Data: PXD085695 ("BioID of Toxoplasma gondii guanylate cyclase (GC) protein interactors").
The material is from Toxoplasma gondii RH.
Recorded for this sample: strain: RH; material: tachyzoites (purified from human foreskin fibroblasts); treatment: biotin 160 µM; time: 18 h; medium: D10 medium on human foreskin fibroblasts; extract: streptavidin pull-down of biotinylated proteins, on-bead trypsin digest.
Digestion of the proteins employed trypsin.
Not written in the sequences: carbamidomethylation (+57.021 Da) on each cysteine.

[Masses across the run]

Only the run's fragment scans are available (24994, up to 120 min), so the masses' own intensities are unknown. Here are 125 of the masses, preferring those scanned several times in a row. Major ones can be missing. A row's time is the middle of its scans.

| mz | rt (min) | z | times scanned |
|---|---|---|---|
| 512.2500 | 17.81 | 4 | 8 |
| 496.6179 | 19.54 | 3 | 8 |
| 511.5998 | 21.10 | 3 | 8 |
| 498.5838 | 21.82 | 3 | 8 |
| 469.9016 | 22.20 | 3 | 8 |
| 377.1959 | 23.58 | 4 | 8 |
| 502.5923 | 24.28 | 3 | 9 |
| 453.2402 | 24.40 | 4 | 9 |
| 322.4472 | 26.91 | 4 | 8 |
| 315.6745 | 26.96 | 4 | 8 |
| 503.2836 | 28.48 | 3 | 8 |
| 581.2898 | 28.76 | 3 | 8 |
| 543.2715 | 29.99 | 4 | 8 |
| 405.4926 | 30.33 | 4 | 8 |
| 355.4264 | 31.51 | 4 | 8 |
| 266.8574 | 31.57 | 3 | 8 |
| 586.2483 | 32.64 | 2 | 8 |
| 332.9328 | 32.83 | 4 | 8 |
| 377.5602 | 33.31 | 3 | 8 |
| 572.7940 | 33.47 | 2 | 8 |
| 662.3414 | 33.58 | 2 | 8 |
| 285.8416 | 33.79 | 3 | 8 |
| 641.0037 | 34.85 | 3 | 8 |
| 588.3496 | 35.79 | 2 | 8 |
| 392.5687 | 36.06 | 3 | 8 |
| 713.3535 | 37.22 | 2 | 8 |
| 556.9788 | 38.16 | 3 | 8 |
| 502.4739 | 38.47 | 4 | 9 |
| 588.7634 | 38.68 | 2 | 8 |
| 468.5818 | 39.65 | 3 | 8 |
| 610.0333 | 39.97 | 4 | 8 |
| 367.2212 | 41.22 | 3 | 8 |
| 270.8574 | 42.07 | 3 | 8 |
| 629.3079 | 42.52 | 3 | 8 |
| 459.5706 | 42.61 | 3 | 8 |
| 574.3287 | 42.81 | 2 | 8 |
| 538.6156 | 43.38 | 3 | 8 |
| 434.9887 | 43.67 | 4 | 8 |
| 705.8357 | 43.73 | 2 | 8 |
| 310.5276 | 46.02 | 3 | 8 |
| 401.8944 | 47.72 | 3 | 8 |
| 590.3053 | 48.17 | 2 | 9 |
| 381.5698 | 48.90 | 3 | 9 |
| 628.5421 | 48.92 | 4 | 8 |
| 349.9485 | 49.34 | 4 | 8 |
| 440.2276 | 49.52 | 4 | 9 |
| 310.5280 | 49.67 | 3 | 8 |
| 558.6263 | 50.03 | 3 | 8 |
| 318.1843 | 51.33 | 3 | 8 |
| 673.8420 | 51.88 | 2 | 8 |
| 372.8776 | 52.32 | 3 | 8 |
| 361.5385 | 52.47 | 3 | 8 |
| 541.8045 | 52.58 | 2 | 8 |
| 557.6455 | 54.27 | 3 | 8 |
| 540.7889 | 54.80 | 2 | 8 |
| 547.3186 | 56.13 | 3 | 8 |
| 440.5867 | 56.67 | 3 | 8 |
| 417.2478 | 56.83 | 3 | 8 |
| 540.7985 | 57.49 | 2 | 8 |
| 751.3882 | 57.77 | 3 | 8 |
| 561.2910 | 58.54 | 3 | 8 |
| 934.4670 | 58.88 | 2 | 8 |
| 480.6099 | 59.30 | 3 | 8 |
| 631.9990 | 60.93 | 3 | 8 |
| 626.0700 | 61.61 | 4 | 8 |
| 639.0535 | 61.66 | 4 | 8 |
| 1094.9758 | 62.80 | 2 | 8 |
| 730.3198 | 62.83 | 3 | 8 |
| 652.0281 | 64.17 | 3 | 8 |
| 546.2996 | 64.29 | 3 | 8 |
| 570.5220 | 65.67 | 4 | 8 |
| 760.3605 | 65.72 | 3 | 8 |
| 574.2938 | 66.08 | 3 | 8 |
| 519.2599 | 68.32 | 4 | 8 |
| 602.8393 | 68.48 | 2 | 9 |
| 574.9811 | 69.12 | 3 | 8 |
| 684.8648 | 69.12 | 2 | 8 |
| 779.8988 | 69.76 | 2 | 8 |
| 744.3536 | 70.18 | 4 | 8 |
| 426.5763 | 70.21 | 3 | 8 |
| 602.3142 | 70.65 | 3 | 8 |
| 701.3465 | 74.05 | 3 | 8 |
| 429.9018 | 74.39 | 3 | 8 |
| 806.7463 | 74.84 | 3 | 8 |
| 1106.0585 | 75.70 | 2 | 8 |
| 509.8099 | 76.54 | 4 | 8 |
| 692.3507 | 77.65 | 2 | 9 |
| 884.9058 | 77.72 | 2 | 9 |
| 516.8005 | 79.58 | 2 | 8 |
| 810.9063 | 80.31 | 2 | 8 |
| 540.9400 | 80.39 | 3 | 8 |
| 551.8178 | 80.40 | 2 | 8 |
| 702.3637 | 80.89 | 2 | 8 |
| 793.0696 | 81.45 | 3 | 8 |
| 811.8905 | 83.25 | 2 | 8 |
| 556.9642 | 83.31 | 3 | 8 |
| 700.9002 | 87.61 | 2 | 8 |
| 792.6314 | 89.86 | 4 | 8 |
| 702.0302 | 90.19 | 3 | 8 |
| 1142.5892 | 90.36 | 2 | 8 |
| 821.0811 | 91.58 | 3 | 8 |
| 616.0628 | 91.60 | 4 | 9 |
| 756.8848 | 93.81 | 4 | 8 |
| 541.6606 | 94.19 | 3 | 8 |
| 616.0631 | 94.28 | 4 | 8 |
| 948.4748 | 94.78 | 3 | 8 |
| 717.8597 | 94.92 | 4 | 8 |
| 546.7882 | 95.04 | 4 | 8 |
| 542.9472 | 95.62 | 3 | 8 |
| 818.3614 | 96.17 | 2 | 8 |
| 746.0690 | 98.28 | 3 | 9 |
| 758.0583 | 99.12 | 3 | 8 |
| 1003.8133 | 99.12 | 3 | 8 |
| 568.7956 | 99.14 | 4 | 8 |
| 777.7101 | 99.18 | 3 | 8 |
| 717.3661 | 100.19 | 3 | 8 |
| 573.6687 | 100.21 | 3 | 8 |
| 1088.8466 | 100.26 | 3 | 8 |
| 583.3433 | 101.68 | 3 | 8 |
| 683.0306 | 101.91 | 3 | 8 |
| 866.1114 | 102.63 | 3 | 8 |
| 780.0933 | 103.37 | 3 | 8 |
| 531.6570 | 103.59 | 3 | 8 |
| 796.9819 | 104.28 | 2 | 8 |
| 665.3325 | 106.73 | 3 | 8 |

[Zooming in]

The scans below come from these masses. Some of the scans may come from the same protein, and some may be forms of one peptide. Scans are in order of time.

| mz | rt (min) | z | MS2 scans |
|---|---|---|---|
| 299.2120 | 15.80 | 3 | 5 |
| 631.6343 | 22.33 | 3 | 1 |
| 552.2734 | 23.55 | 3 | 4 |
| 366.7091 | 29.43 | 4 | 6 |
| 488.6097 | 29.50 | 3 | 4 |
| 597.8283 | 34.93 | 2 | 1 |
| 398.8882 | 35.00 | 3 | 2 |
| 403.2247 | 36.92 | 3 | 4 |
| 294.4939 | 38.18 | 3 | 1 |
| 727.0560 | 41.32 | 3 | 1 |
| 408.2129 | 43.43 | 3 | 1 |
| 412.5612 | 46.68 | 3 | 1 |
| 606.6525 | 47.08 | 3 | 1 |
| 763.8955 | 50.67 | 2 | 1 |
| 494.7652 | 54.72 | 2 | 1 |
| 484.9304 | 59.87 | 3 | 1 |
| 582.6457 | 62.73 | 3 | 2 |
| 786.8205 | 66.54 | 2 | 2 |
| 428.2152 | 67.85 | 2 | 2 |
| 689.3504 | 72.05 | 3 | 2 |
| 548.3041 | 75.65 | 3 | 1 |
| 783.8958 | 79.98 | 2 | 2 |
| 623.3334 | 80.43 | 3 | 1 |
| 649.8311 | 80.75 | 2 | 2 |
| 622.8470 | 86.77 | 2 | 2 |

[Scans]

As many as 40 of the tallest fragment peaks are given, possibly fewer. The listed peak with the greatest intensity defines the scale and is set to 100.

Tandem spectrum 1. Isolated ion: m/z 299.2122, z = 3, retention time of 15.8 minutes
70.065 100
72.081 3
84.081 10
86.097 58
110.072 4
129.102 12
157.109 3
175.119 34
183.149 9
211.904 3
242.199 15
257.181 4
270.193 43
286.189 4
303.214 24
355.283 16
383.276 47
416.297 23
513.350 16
Peptide matches:
#1 RLLPIKR (confidence 99%)
Matched peaks: {"y1 +R": 175.12, "y2 +K": 303.21, "y3 +I": 416.30, "y4 +P": 513.35, "y4 2+": 257.18, "b2 +RL": 270.19, "b3 +L": 383.28, "y1-H2O": 157.11, "y2-NH3": 286.19, "a2": 242.20, "a3": 355.28, "imm P": 70.07, "imm K-NH3": 84.08, "imm L/I": 86.10}

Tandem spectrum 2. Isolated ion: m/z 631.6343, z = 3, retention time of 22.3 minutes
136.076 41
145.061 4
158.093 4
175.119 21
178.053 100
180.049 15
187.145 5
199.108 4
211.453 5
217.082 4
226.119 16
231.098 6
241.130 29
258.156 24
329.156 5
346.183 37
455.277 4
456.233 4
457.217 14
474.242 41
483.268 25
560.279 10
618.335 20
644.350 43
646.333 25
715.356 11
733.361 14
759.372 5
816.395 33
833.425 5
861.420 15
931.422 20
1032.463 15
Peptide matches:
#1 TRPQYSQTDGDGLQGNR (confidence 99%)
Matched peaks: {"y1 +R": 175.12, "y3 +GN": 346.18, "y4 +Q": 474.24, "y6 +GL": 644.35, "y7 +D": 759.37, "y8 +G": 816.40, "y9 +D": 931.42, "y10 +T": 1032.46, "b2 +TR": 258.16, "b4 +PQ": 483.27, "b5 +Y": 646.33, "b6 +S": 733.36, "b7 +Q": 861.42, "y1-NH3": 158.09, "y3-NH3": 329.16, "y4-H2O": 456.23, "y4-NH3": 457.22, "b2-NH3": 241.13, "b6-H2O": 715.36, "a5": 618.34, "a7": 833.43, "int(TD)": 217.08, "int(PQ)": 226.12, "imm Y": 136.08}

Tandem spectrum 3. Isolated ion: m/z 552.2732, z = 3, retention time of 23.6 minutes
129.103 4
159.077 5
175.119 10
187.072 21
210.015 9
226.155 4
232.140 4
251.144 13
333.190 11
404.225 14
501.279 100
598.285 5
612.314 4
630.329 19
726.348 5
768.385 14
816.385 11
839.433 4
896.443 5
Peptide matches:
#1 IGPKDEAGAGEEPATGR (confidence 99%)
Matched peaks: {"y1 +R": 175.12, "y2 +G": 232.14, "y3 +T": 333.19, "y4 +A": 404.23, "y5 +P": 501.28, "y5 2+": 251.14, "y6 +E": 630.33, "y8 +GE": 816.39, "b8": 768.39, "b9 +A": 839.43, "b10 +G": 896.44, "y6-H2O": 612.31, "int(TG)": 159.08, "int(GE)": 187.07, "int(PK)": 226.16, "int(PKDEAG)": 598.29}

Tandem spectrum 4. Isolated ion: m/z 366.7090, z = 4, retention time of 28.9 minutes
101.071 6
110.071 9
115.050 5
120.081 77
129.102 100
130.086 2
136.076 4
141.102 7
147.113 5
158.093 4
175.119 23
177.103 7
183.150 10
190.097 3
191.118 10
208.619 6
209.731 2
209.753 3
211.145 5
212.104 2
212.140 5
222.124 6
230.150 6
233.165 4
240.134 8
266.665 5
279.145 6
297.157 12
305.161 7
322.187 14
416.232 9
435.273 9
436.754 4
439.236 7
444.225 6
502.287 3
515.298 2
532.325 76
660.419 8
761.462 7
Peptide matches:
#1 QKGFGGQTKPIFR (confidence 99%)
Matched peaks: {"y1 +R": 175.12, "y2 +F": 322.19, "y3 +I": 435.27, "y4 +P": 532.33, "y4 2+": 266.67, "y5 +K": 660.42, "y6 +T": 761.46, "y9 2+ +GGQ": 502.29, "y1-NH3": 158.09, "y2-NH3": 305.16, "y4-NH3": 515.30, "y7-NH3 2+": 436.75, "b2-NH3": 240.13, "b2-H2O 2+": 120.08, "b3-NH3": 297.16, "b4-NH3": 444.23, "b4-H2O 2+": 222.12, "b6-H2O 2+": 279.15, "a1": 101.07, "int(GG)": 115.05, "int(PI-CO)": 183.15, "int(PI)": 211.15, "int(TK-H2O)": 212.14, "int(TK)": 230.15}

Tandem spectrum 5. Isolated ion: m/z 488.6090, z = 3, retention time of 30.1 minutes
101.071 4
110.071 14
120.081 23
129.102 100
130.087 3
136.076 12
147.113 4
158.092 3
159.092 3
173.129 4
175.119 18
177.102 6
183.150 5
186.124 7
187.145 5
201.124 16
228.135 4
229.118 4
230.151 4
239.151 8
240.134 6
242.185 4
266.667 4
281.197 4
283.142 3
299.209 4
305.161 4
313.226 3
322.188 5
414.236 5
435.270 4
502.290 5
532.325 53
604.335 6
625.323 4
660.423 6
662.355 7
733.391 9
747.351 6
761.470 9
Same neutral mass as scan 4, at another charge. Recurring here: that scan's y1, y2, y3, y4, y4 2+, y5, y6 and y9 2+.
Peptide matches:
#1 QKGFGGQTKPIFR (confidence 99%)
Matched peaks: {"y1 +R": 175.12, "y2 +F": 322.19, "y3 +I": 435.27, "y4 +P": 532.33, "y4 2+": 266.67, "y5 +K": 660.42, "y6 +T": 761.47, "y9 2+ +GGQ": 502.29, "y11 2+ +GF": 604.34, "y1-NH3": 158.09, "y2-NH3": 305.16, "b2-H2O": 239.15, "b2-NH3": 240.13, "b2-H2O 2+": 120.08, "a1": 101.07}

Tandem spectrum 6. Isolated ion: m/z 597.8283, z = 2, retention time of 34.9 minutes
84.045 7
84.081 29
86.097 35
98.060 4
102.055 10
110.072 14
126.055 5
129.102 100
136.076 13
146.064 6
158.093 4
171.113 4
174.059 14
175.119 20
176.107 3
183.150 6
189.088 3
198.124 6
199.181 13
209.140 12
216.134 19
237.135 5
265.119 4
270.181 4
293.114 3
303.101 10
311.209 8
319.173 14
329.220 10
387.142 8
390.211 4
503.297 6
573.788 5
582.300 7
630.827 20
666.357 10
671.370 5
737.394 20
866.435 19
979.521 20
Peptide matches:
#1 SKLEAYISQR (confidence 99%)
Matched peaks: {"y1 +R": 175.12, "y3 +SQ": 390.21, "y4 +I": 503.30, "y5 +Y": 666.36, "y6 +A": 737.39, "y7 +E": 866.44, "y8 +L": 979.52, "b2 +SK": 216.13, "b3 +L": 329.22, "y1-NH3": 158.09, "b2-H2O": 198.12, "b3-H2O": 311.21, "imm E-H2O": 84.05, "imm K-NH3": 84.08, "imm L/I": 86.10, "imm E": 102.06, "imm Y": 136.08}

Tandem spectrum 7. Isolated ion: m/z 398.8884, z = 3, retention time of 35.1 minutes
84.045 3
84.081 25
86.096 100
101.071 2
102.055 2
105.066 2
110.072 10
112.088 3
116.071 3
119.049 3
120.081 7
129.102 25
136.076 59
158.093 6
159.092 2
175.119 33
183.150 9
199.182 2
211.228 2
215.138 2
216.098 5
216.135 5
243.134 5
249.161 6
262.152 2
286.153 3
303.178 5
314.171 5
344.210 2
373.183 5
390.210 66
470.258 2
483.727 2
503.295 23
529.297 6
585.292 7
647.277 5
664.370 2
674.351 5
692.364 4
Same neutral mass as scan 6, in a different charge state and at about the same time. Recurring here: scan 6's b2, y1, y3 and y4.
Peptide matches:
#1 SKLEAYISQR (confidence 98%)
Matched peaks: {"y1 +R": 175.12, "y2 +Q": 303.18, "y3 +S": 390.21, "y4 +I": 503.30, "b2 +SK": 216.14, "b5 +LEA": 529.30, "b6 +Y": 692.36, "y1-NH3": 158.09, "y2-NH3": 286.15, "y3-NH3": 373.18, "b6-H2O": 674.35, "a6": 664.37, "int(LE-CO)": 215.14, "int(SQ)": 216.10, "int(LE)": 243.13, "int(LEA)": 314.17, "imm E-H2O": 84.05, "imm K-NH3": 84.08, "imm L/I": 86.10, "imm Q": 101.07, "imm E": 102.06, "imm R-NH3": 112.09, "imm Y": 136.08}

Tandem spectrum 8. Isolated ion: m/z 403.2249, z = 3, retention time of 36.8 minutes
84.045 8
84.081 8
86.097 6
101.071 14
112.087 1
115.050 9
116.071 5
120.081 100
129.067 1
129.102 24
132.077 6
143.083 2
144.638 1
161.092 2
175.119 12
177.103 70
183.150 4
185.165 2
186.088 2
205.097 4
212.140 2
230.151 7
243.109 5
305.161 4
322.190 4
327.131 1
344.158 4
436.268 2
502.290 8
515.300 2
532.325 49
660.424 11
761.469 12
Against scan 5, the neutral mass is about 256.15 Da lighter. Recurring here: that scan's y1, y2, y4, y5, y6 and y9 2+.
Peptide matches:
#1 GFGGQTKPIFR (confidence 99%)
Matched peaks: {"y1 +R": 175.12, "y2 +F": 322.19, "y4 +PI": 532.33, "y5 +K": 660.42, "y6 +T": 761.47, "y9 2+ +GGQ": 502.29, "b2 +GF": 205.10, "y2-NH3": 305.16, "y4-NH3": 515.30, "y7-H2O 2+": 436.27, "a2": 177.10, "int(GG)": 115.05, "int(GQ)": 186.09, "int(TK-H2O)": 212.14, "int(TK)": 230.15, "int(GGQ)": 243.11, "int(GGQT)": 344.16, "imm Q-NH3": 84.05, "imm K-NH3": 84.08, "imm L/I": 86.10, "imm Q": 101.07, "imm R-NH3": 112.09, "imm F": 120.08}

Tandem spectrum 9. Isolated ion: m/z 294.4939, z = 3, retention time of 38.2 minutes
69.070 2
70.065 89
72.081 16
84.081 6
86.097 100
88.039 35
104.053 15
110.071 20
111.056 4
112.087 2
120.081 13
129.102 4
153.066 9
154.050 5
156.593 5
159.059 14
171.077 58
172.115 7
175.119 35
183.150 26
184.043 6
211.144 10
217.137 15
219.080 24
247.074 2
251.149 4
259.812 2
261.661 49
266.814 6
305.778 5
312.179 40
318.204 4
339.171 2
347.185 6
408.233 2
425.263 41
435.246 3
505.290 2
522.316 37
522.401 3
Peptide matches:
#1 DMLPLHR (confidence 99%)
Matched peaks: {"y1 +R": 175.12, "y2 +H": 312.18, "y2 2+": 156.59, "y3 +L": 425.26, "y4 +P": 522.32, "y4 2+": 261.66, "y5 2+ +L": 318.20, "b2 +DM": 247.07, "y3-NH3": 408.23, "y4-NH3": 505.29, "a1": 88.04, "a2": 219.08, "int(LP-CO)": 183.15, "int(LP)": 211.14, "int(LH)": 251.15, "imm P": 70.07, "imm L/I": 86.10, "imm M": 104.05, "imm H": 110.07, "imm R-NH3": 112.09}

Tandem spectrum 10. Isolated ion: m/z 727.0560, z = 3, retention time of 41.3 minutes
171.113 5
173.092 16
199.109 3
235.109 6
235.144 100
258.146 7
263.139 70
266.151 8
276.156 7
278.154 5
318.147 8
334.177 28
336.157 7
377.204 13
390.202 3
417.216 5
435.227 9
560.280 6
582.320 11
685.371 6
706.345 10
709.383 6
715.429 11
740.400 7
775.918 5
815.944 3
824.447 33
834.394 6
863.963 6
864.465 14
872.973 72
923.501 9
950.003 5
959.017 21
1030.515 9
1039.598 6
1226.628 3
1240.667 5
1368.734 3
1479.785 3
Peptide matches:
#1 VYATPPAPRPVPVQSNQTEK (confidence 99%)
Matched peaks: {"y2 +EK": 276.16, "y3 +T": 377.20, "y6 +SNQ": 706.35, "y7 +Q": 834.39, "y9 +PV": 1030.52, "y11 +PV": 1226.63, "y13 +PR": 1479.79, "y13 2+": 740.40, "y14 2+ +A": 775.92, "y15 2+ +P": 824.45, "y16 2+ +P": 872.97, "y17 2+ +T": 923.50, "y18 2+ +A": 959.02, "b2 +VY": 263.14, "b3 +A": 334.18, "b4 +T": 435.23, "y2-H2O": 258.15, "y15-NH3 2+": 815.94, "y16-H2O 2+": 863.96, "y16-NH3 2+": 864.47, "y18-H2O 2+": 950.00, "b4-H2O": 417.22, "a2": 235.14, "int(TP-CO)": 171.11, "int(AT)": 173.09, "int(TP)": 199.11, "int(YA)": 235.11, "int(PPA)": 266.15, "int(YAT-H2O)": 318.15, "int(YAT)": 336.16}

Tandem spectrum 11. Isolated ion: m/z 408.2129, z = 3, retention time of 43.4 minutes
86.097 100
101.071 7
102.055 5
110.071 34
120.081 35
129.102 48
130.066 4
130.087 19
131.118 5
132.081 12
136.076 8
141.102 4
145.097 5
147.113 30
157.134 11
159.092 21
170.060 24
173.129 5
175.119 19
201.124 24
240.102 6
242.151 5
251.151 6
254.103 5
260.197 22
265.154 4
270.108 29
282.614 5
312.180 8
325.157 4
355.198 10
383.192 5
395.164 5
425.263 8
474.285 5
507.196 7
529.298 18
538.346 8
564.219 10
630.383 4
Peptide matches:
#1 WAEHGIPGDIK (confidence 90%)
Matched peaks: {"y1 +K": 147.11, "y2 +I": 260.20, "y5 +PGD": 529.30, "y5 2+": 265.15, "y1-H2O": 129.10, "y1-NH3": 130.09, "int(PGD)": 270.11, "int(IPGD)": 383.19, "imm L/I": 86.10, "imm E": 102.06, "imm H": 110.07, "imm W": 159.09}

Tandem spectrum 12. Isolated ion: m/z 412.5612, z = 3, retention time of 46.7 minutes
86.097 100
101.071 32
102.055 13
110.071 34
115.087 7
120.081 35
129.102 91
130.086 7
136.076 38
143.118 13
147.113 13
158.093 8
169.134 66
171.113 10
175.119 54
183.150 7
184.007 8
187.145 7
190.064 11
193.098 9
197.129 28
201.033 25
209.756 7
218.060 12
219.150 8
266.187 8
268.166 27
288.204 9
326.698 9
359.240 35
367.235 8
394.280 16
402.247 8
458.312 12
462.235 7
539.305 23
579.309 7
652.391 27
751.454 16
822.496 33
Peptide matches:
#1 GCPVAVLHNLR (confidence 99%)
Matched peaks: {"y1 +R": 175.12, "y2 +L": 288.20, "y3 +N": 402.25, "y4 +H": 539.31, "y5 +L": 652.39, "y5 2+": 326.70, "y6 +V": 751.45, "y7 +A": 822.50, "b2 +GC": 218.06, "y1-NH3": 158.09, "a2": 190.06, "int(PVA)": 268.17, "int(PVAV)": 367.24, "imm L/I": 86.10, "imm H": 110.07}

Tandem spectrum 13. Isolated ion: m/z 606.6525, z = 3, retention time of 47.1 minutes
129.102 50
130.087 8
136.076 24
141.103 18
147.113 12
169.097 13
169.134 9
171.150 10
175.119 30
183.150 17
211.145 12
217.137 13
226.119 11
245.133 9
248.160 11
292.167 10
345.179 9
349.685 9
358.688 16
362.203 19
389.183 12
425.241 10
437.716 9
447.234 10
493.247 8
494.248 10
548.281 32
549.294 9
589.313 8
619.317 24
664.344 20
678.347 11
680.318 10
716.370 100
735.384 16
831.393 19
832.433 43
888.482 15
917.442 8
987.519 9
Peptide matches:
#1 YKTGVEPLVDPATNSAR (confidence 99%)
Matched peaks: {"y1 +R": 175.12, "y4 +NSA": 447.23, "y5 +T": 548.28, "y6 +A": 619.32, "y7 +P": 716.37, "y7 2+": 358.69, "y8 +D": 831.39, "b2 +YK": 292.17, "b6": 678.35, "b8 +PL": 888.48, "y7-H2O 2+": 349.69, "int(PA-CO)": 141.10, "int(PA)": 169.10, "int(PL-CO)": 183.15, "int(PL)": 211.15, "int(PLVD)": 425.24, "imm Y": 136.08}

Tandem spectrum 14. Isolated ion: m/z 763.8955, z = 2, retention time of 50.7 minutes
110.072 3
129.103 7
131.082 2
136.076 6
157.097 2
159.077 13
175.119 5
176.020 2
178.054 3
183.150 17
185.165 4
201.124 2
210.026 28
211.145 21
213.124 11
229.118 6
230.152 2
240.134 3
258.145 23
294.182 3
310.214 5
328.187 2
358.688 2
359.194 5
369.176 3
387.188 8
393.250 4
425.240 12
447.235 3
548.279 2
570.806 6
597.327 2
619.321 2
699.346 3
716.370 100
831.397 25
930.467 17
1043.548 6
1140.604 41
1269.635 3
Against scan 13, this peptide measures about 291.16 Da lighter. Shared peaks include that scan's y1, y4, y5, y6, y7, y7 2+ and y8. Moved by the same mass: that scan's b6 to 387.19 (b4 here), b8 to 597.33 (b6 here).
Peptide matches:
#1 TGVEPLVDPATNSAR (confidence 99%)
Matched peaks: {"y1 +R": 175.12, "y4 +NSA": 447.24, "y5 +T": 548.28, "y6 +A": 619.32, "y7 +P": 716.37, "y7 2+": 358.69, "y8 +D": 831.40, "y9 +V": 930.47, "y10 +L": 1043.55, "y11 +P": 1140.60, "y11 2+": 570.81, "b2 +TG": 159.08, "b3 +V": 258.15, "b4 +E": 387.19, "b6 +PL": 597.33, "y7-NH3": 699.35, "b3-H2O": 240.13, "b4-H2O": 369.18, "a2": 131.08, "a3": 230.15, "a4": 359.19, "int(GV-CO)": 129.10, "int(GV)": 157.10, "int(PL-CO)": 183.15, "int(VE-CO)": 201.12, "int(PL)": 211.15, "int(VE)": 229.12, "int(PLV)": 310.21, "int(LVD)": 328.19, "int(PLVD)": 425.24}

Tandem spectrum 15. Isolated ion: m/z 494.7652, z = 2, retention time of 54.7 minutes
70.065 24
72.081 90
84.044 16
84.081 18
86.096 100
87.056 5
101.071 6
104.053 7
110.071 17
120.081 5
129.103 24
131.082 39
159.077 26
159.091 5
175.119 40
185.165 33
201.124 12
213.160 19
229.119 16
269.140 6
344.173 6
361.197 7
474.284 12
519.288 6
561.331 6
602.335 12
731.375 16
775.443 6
Peptide matches:
#1 SAVEQLWR (confidence 99%)
Matched peaks: {"y1 +R": 175.12, "y2 +W": 361.20, "y3 +L": 474.28, "y4 +Q": 602.34, "y5 +E": 731.38, "b2 +SA": 159.08, "y2-NH3": 344.17, "a2": 131.08, "int(VE-CO)": 201.12, "int(VE)": 229.12, "imm V": 72.08, "imm E-H2O": 84.04, "imm L/I": 86.10, "imm Q": 101.07, "imm W": 159.09}

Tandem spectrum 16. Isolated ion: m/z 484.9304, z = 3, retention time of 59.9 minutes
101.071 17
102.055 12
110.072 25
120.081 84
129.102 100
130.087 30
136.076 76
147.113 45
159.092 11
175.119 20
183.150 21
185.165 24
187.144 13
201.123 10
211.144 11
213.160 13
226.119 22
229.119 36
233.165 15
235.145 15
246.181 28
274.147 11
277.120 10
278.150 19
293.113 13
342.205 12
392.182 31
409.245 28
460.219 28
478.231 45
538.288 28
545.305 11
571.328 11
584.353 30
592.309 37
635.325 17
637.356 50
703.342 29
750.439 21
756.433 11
Peptide matches:
#1 KFDSPQIVEYVK (confidence 99%)
Matched peaks: {"y1 +K": 147.11, "y2 +V": 246.18, "y3 +Y": 409.25, "y4 +E": 538.29, "y5 +V": 637.36, "y6 +I": 750.44, "b4": 478.23, "b6 +PQ": 703.34, "y1-H2O": 129.10, "y1-NH3": 130.09, "b4-H2O": 460.22, "int(IV-CO)": 185.17, "int(VE-CO)": 201.12, "int(IV)": 213.16, "int(PQ)": 226.12, "int(VE)": 229.12, "int(EY)": 293.11, "int(IVE)": 342.21, "int(VEY)": 392.18, "imm Q": 101.07, "imm E": 102.06, "imm F": 120.08, "imm Y": 136.08}

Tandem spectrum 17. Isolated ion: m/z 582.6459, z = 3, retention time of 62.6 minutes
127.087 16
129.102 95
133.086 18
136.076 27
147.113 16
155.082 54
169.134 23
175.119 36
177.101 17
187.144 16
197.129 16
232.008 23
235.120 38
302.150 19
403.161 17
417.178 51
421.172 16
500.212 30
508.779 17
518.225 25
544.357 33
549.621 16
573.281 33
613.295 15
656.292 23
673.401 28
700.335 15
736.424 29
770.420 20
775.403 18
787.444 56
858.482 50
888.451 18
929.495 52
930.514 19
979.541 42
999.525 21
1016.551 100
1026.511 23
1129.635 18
Peptide matches:
#1 VPGFDTISAANEQLRK (confidence 99%)
Matched peaks: {"y1 +K": 147.11, "y4 +QLR": 544.36, "y5 +E": 673.40, "y6 +N": 787.44, "y7 +A": 858.48, "y9 +SA": 1016.55, "y9 2+": 508.78, "y10 +I": 1129.64, "y14 2+": 775.40, "y15 3+ +P": 549.62, "b2 +VP": 197.13, "b9": 888.45, "y1-H2O": 129.10, "y6-NH3": 770.42, "y9-NH3": 999.53, "a2": 169.13, "int(PGF)": 302.15, "int(PGFD)": 417.18, "int(GFDT)": 421.17, "int(PGFDT)": 518.23}

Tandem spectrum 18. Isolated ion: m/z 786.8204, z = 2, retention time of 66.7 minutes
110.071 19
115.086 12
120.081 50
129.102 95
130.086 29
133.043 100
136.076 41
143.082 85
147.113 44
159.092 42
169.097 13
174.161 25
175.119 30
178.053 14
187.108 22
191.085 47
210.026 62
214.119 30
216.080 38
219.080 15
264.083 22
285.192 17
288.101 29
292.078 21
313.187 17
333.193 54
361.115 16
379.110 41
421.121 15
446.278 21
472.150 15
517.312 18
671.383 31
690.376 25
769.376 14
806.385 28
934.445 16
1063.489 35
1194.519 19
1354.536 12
Peptide matches:
#1 SMCMEQCEALWK (confidence 99%)
Matched peaks: {"y1 +K": 147.11, "y2 +W": 333.19, "y3 +L": 446.28, "y4 +A": 517.31, "y6 +CE": 806.39, "y7 +Q": 934.45, "y8 +E": 1063.49, "y9 +M": 1194.52, "b2 +SM": 219.08, "b3 +C": 379.11, "y1-H2O": 129.10, "y1-NH3": 130.09, "a2": 191.09, "int(CEA)": 361.12, "int(CME)": 421.12, "imm C(cam)": 133.04, "imm W": 159.09}

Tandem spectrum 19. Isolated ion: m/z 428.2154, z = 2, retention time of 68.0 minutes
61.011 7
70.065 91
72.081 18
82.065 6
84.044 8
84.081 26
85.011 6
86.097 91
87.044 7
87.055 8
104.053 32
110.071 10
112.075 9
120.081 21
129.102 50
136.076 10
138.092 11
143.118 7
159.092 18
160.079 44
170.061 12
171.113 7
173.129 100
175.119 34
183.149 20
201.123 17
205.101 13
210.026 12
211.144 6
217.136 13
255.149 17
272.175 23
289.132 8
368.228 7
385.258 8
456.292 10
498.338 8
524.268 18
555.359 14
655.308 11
Peptide matches:
#1 SLMAFMR (confidence 90%)
Matched peaks: {"y1 +R": 175.12, "y4 +AFM": 524.27, "y5 +M": 655.31, "b2 +SL": 201.12, "y2-NH3": 289.13, "a2": 173.13, "imm L/I": 86.10, "imm M": 104.05, "imm F": 120.08}

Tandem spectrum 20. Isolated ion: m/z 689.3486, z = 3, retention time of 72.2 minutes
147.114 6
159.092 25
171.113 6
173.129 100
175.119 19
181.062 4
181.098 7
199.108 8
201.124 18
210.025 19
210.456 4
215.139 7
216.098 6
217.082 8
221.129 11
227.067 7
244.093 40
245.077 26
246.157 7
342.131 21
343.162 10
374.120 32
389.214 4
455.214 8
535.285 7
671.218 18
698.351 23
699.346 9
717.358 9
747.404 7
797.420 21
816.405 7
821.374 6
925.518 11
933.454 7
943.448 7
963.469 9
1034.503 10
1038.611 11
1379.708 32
Peptide matches:
#1 TVDEELPEDLKVYTASTR (confidence 90%)
Matched peaks: {"y1 +R": 175.12, "y5": 535.29, "y6 +Y": 698.35, "y7 +V": 797.42, "y8 +K": 925.52, "y9 +L": 1038.61, "y12 +PED": 1379.71, "y16 2+": 933.45, "b2 +TV": 201.12, "a2": 173.13, "int(DE-CO)": 217.08, "int(DE-H2O)": 227.07, "int(DE)": 245.08, "int(PED)": 342.13, "int(DEE)": 374.12, "int(LPED)": 455.21}
Likely interfering peptide: DQVAFLQQYGHA (2+), giving b2 244.09, b3 343.16, y7 816.41, y8 963.47, y9 1034.50

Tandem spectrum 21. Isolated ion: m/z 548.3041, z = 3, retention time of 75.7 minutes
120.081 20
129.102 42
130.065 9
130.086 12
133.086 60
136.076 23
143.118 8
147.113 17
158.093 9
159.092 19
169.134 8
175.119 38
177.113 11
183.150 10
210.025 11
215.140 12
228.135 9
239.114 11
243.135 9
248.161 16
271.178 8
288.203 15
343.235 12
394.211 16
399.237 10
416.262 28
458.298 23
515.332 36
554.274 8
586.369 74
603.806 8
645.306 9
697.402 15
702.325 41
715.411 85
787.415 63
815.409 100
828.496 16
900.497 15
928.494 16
Peptide matches:
#1 MLRDEGLIEAVQLR (confidence 99%)
Matched peaks: {"y1 +R": 175.12, "y2 +L": 288.20, "y3 +Q": 416.26, "y4 +V": 515.33, "y5 +A": 586.37, "y6 +E": 715.41, "y7 +I": 828.50, "b5": 645.31, "b6 +G": 702.33, "b7 +L": 815.41, "b8 +I": 928.49, "y1-NH3": 158.09, "y2-NH3": 271.18, "y3-NH3": 399.24, "y6-H2O": 697.40, "a7": 787.42, "a8": 900.50, "int(IE-CO)": 215.14, "int(VQ)": 228.14, "int(IE)": 243.14}

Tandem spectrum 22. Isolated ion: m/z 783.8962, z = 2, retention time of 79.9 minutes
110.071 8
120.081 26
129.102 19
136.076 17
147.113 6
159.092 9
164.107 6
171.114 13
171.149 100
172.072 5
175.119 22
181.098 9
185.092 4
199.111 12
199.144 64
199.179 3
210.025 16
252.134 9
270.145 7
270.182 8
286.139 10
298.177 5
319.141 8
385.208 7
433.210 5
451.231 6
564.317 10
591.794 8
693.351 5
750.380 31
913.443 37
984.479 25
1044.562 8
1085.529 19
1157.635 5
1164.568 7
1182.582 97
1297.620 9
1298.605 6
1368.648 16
Peptide matches:
#1 VVADPTAYGEIFER (confidence 99%)
Matched peaks: {"y1 +R": 175.12, "y3 +FE": 451.23, "y4 +I": 564.32, "y5 +E": 693.35, "y6 +G": 750.38, "y7 +Y": 913.44, "y8 +A": 984.48, "y9 +T": 1085.53, "y10 +P": 1182.58, "y10 2+": 591.79, "y11 +D": 1297.62, "y12 +A": 1368.65, "b2 +VV": 199.14, "b3 +A": 270.18, "b4 +D": 385.21, "y10-H2O": 1164.57, "a2": 171.15, "int(VA)": 171.11, "int(PTA-H2O)": 252.13, "int(PTA)": 270.15, "int(VAD)": 286.14, "int(PTAY)": 433.21, "imm F": 120.08, "imm Y": 136.08}

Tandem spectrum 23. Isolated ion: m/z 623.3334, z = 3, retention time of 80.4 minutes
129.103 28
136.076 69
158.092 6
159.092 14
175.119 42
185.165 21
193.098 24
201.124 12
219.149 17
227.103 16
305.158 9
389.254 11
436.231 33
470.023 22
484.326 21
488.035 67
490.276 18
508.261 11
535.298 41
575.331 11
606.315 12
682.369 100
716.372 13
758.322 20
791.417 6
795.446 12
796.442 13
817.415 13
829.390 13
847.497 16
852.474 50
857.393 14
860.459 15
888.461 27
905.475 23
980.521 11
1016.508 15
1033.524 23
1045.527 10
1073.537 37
Peptide matches:
#1 GYLRPETAQGIFVNFR (confidence 99%)
Matched peaks: {"y1 +R": 175.12, "y3 +NF": 436.23, "y4 +V": 535.30, "y5 +F": 682.37, "y6 +I": 795.45, "y7 +G": 852.47, "y8 +Q": 980.52, "b4": 490.28, "b6 +PE": 716.37, "b7 +T": 817.42, "b8 +A": 888.46, "b9 +Q": 1016.51, "b10 +G": 1073.54, "y1-NH3": 158.09, "y2-NH3": 305.16, "a2": 193.10, "a8": 860.46, "int(PE)": 227.10, "imm Y": 136.08}

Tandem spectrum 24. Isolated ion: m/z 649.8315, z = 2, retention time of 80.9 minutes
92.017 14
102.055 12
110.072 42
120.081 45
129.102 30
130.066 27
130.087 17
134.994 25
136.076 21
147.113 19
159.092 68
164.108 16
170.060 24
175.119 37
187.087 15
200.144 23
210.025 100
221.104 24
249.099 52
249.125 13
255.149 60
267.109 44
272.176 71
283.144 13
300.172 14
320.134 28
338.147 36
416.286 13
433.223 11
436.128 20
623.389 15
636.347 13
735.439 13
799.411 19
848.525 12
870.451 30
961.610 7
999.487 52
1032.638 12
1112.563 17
Peptide matches:
#1 WLEAYNAYLR (confidence 99%)
Matched peaks: {"y1 +R": 175.12, "y5": 636.35, "y6 +Y": 799.41, "y7 +A": 870.45, "y8 +E": 999.49, "y9 +L": 1112.56, "b2 +WL": 300.17, "a2": 272.18, "imm E": 102.06, "imm Y": 136.08, "imm W": 159.09}
Likely interfering peptide: EHALLAFTLGVK (2+), giving y1 147.11, b2 267.11, b3 338.15, y4 416.29, y7 735.44, y8 848.53, y9 961.61

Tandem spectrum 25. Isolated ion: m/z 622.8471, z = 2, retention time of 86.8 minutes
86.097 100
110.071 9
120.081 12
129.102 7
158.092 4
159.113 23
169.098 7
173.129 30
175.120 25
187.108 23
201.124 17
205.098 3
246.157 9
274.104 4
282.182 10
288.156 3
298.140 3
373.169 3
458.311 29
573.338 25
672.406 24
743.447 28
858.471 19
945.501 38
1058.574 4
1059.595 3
Peptide matches:
#1 VSLSDAVDLVAR (confidence 99%)
Matched peaks: {"y1 +R": 175.12, "y2 +A": 246.16, "y4 +LV": 458.31, "y5 +D": 573.34, "y6 +V": 672.41, "y7 +A": 743.45, "y8 +D": 858.47, "y9 +S": 945.50, "b2 +VS": 187.11, "y1-NH3": 158.09, "b2-H2O": 169.10, "b3-H2O": 282.18, "a2": 159.11, "int(SL-CO)": 173.13, "int(SL)": 201.12, "int(SDA)": 274.10, "int(SLS)": 288.16, "imm L/I": 86.10}

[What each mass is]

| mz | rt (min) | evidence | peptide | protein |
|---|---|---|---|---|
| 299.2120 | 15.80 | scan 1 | RLLPIKR | Ribosomal protein L41 (B9PU99) |
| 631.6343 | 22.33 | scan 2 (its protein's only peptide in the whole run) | TRPQYSQTDGDGLQGNR | FMP27 C-terminal domain-containing protein (B6KP80) (rests on one peptide) |
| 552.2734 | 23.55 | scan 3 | IGPKDEAGAGEEPATGR | glycine--tRNA ligase (B9QBW5) |
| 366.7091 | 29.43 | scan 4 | QKGFGGQTKPIFR | Ribosomal protein L41 (B9PU99) |
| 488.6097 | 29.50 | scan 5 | QKGFGGQTKPIFR | Ribosomal protein L41 (B9PU99) |
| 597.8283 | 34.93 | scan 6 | SKLEAYISQR | Rhoptry neck protein RON2 (A0A7J6JTJ9) |
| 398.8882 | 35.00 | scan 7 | SKLEAYISQR | Rhoptry neck protein RON2 (A0A7J6JTJ9) |
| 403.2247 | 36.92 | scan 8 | GFGGQTKPIFR | Ribosomal protein L41 (B9PU99) |
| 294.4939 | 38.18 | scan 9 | DMLPLHR | Rhoptry neck protein RON2 (A0A7J6JTJ9) |
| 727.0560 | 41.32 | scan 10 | VYATPPAPRPVPVQSNQTEK | Rhoptry neck protein RON2 (A0A7J6JTJ9) |
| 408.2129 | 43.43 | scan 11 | WAEHGIPGDIK | Rhoptry neck protein RON2 (A0A7J6JTJ9) |
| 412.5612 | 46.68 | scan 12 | GCPVAVLHNLR | Rhoptry neck protein RON2 (A0A7J6JTJ9) |
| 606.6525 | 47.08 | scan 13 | YKTGVEPLVDPATNSAR | Rhoptry neck protein RON2 (A0A7J6JTJ9) |
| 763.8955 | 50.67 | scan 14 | TGVEPLVDPATNSAR | Rhoptry neck protein RON2 (A0A7J6JTJ9) |
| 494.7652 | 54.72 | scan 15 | SAVEQLWR | glycine--tRNA ligase (B9QBW5) |
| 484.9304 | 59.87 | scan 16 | KFDSPQIVEYVK | glycine--tRNA ligase (B9QBW5) |
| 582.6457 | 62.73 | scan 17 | VPGFDTISAANEQLRK | Rhoptry neck protein RON2 (A0A7J6JTJ9) |
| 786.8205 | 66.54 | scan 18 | SMCMEQCEALWK | Rhoptry neck protein RON2 (A0A7J6JTJ9) |
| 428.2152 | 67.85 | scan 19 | SLMAFMR | Rhoptry neck protein RON2 (A0A7J6JTJ9) |
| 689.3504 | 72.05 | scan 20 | TVDEELPEDLKVYTASTR | Rhoptry neck protein RON2 (A0A7J6JTJ9) |
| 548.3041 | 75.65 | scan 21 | MLRDEGLIEAVQLR | Rhoptry neck protein RON2 (A0A7J6JTJ9) |
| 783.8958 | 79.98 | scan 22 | VVADPTAYGEIFER | Rhoptry neck protein RON2 (A0A7J6JTJ9) |
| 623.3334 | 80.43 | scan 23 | GYLRPETAQGIFVNFR | glycine--tRNA ligase (B9QBW5) |
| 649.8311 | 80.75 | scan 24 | WLEAYNAYLR | Rhoptry neck protein RON2 (A0A7J6JTJ9) |
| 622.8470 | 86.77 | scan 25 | VSLSDAVDLVAR | glycine--tRNA ligase (B9QBW5) |

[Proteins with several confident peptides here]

- Scans 1, 4, 5 and 8: 3 peptides of Ribosomal protein L41 (BN1205_045780, B9PU99). These scans cover residues 47-59 and 81-87 of its 105 residues.
- Scans 3, 15, 16, 23 and 25: 5 peptides of glycine--tRNA ligase (BN1205_077460, B9QBW5). These scans cover residues 174-181, 301-317, 332-347, 524-535 and 737-748 of its 771 residues.
- Scans 6, 7, 9, 10, 11, 12, 13, 14, 17, 18, 19, 20, 21, 22 and 24: 14 peptides of Rhoptry neck protein RON2 (TGRH88_057260, A0A7J6JTJ9). These scans cover residues 78-95, 171-184, 189-199, 291-310, 482-488, 515-531, 605-618, 666-675, 749-755, 910-920, 954-963, 1093-1108 and 1143-1154 of its 1479 residues.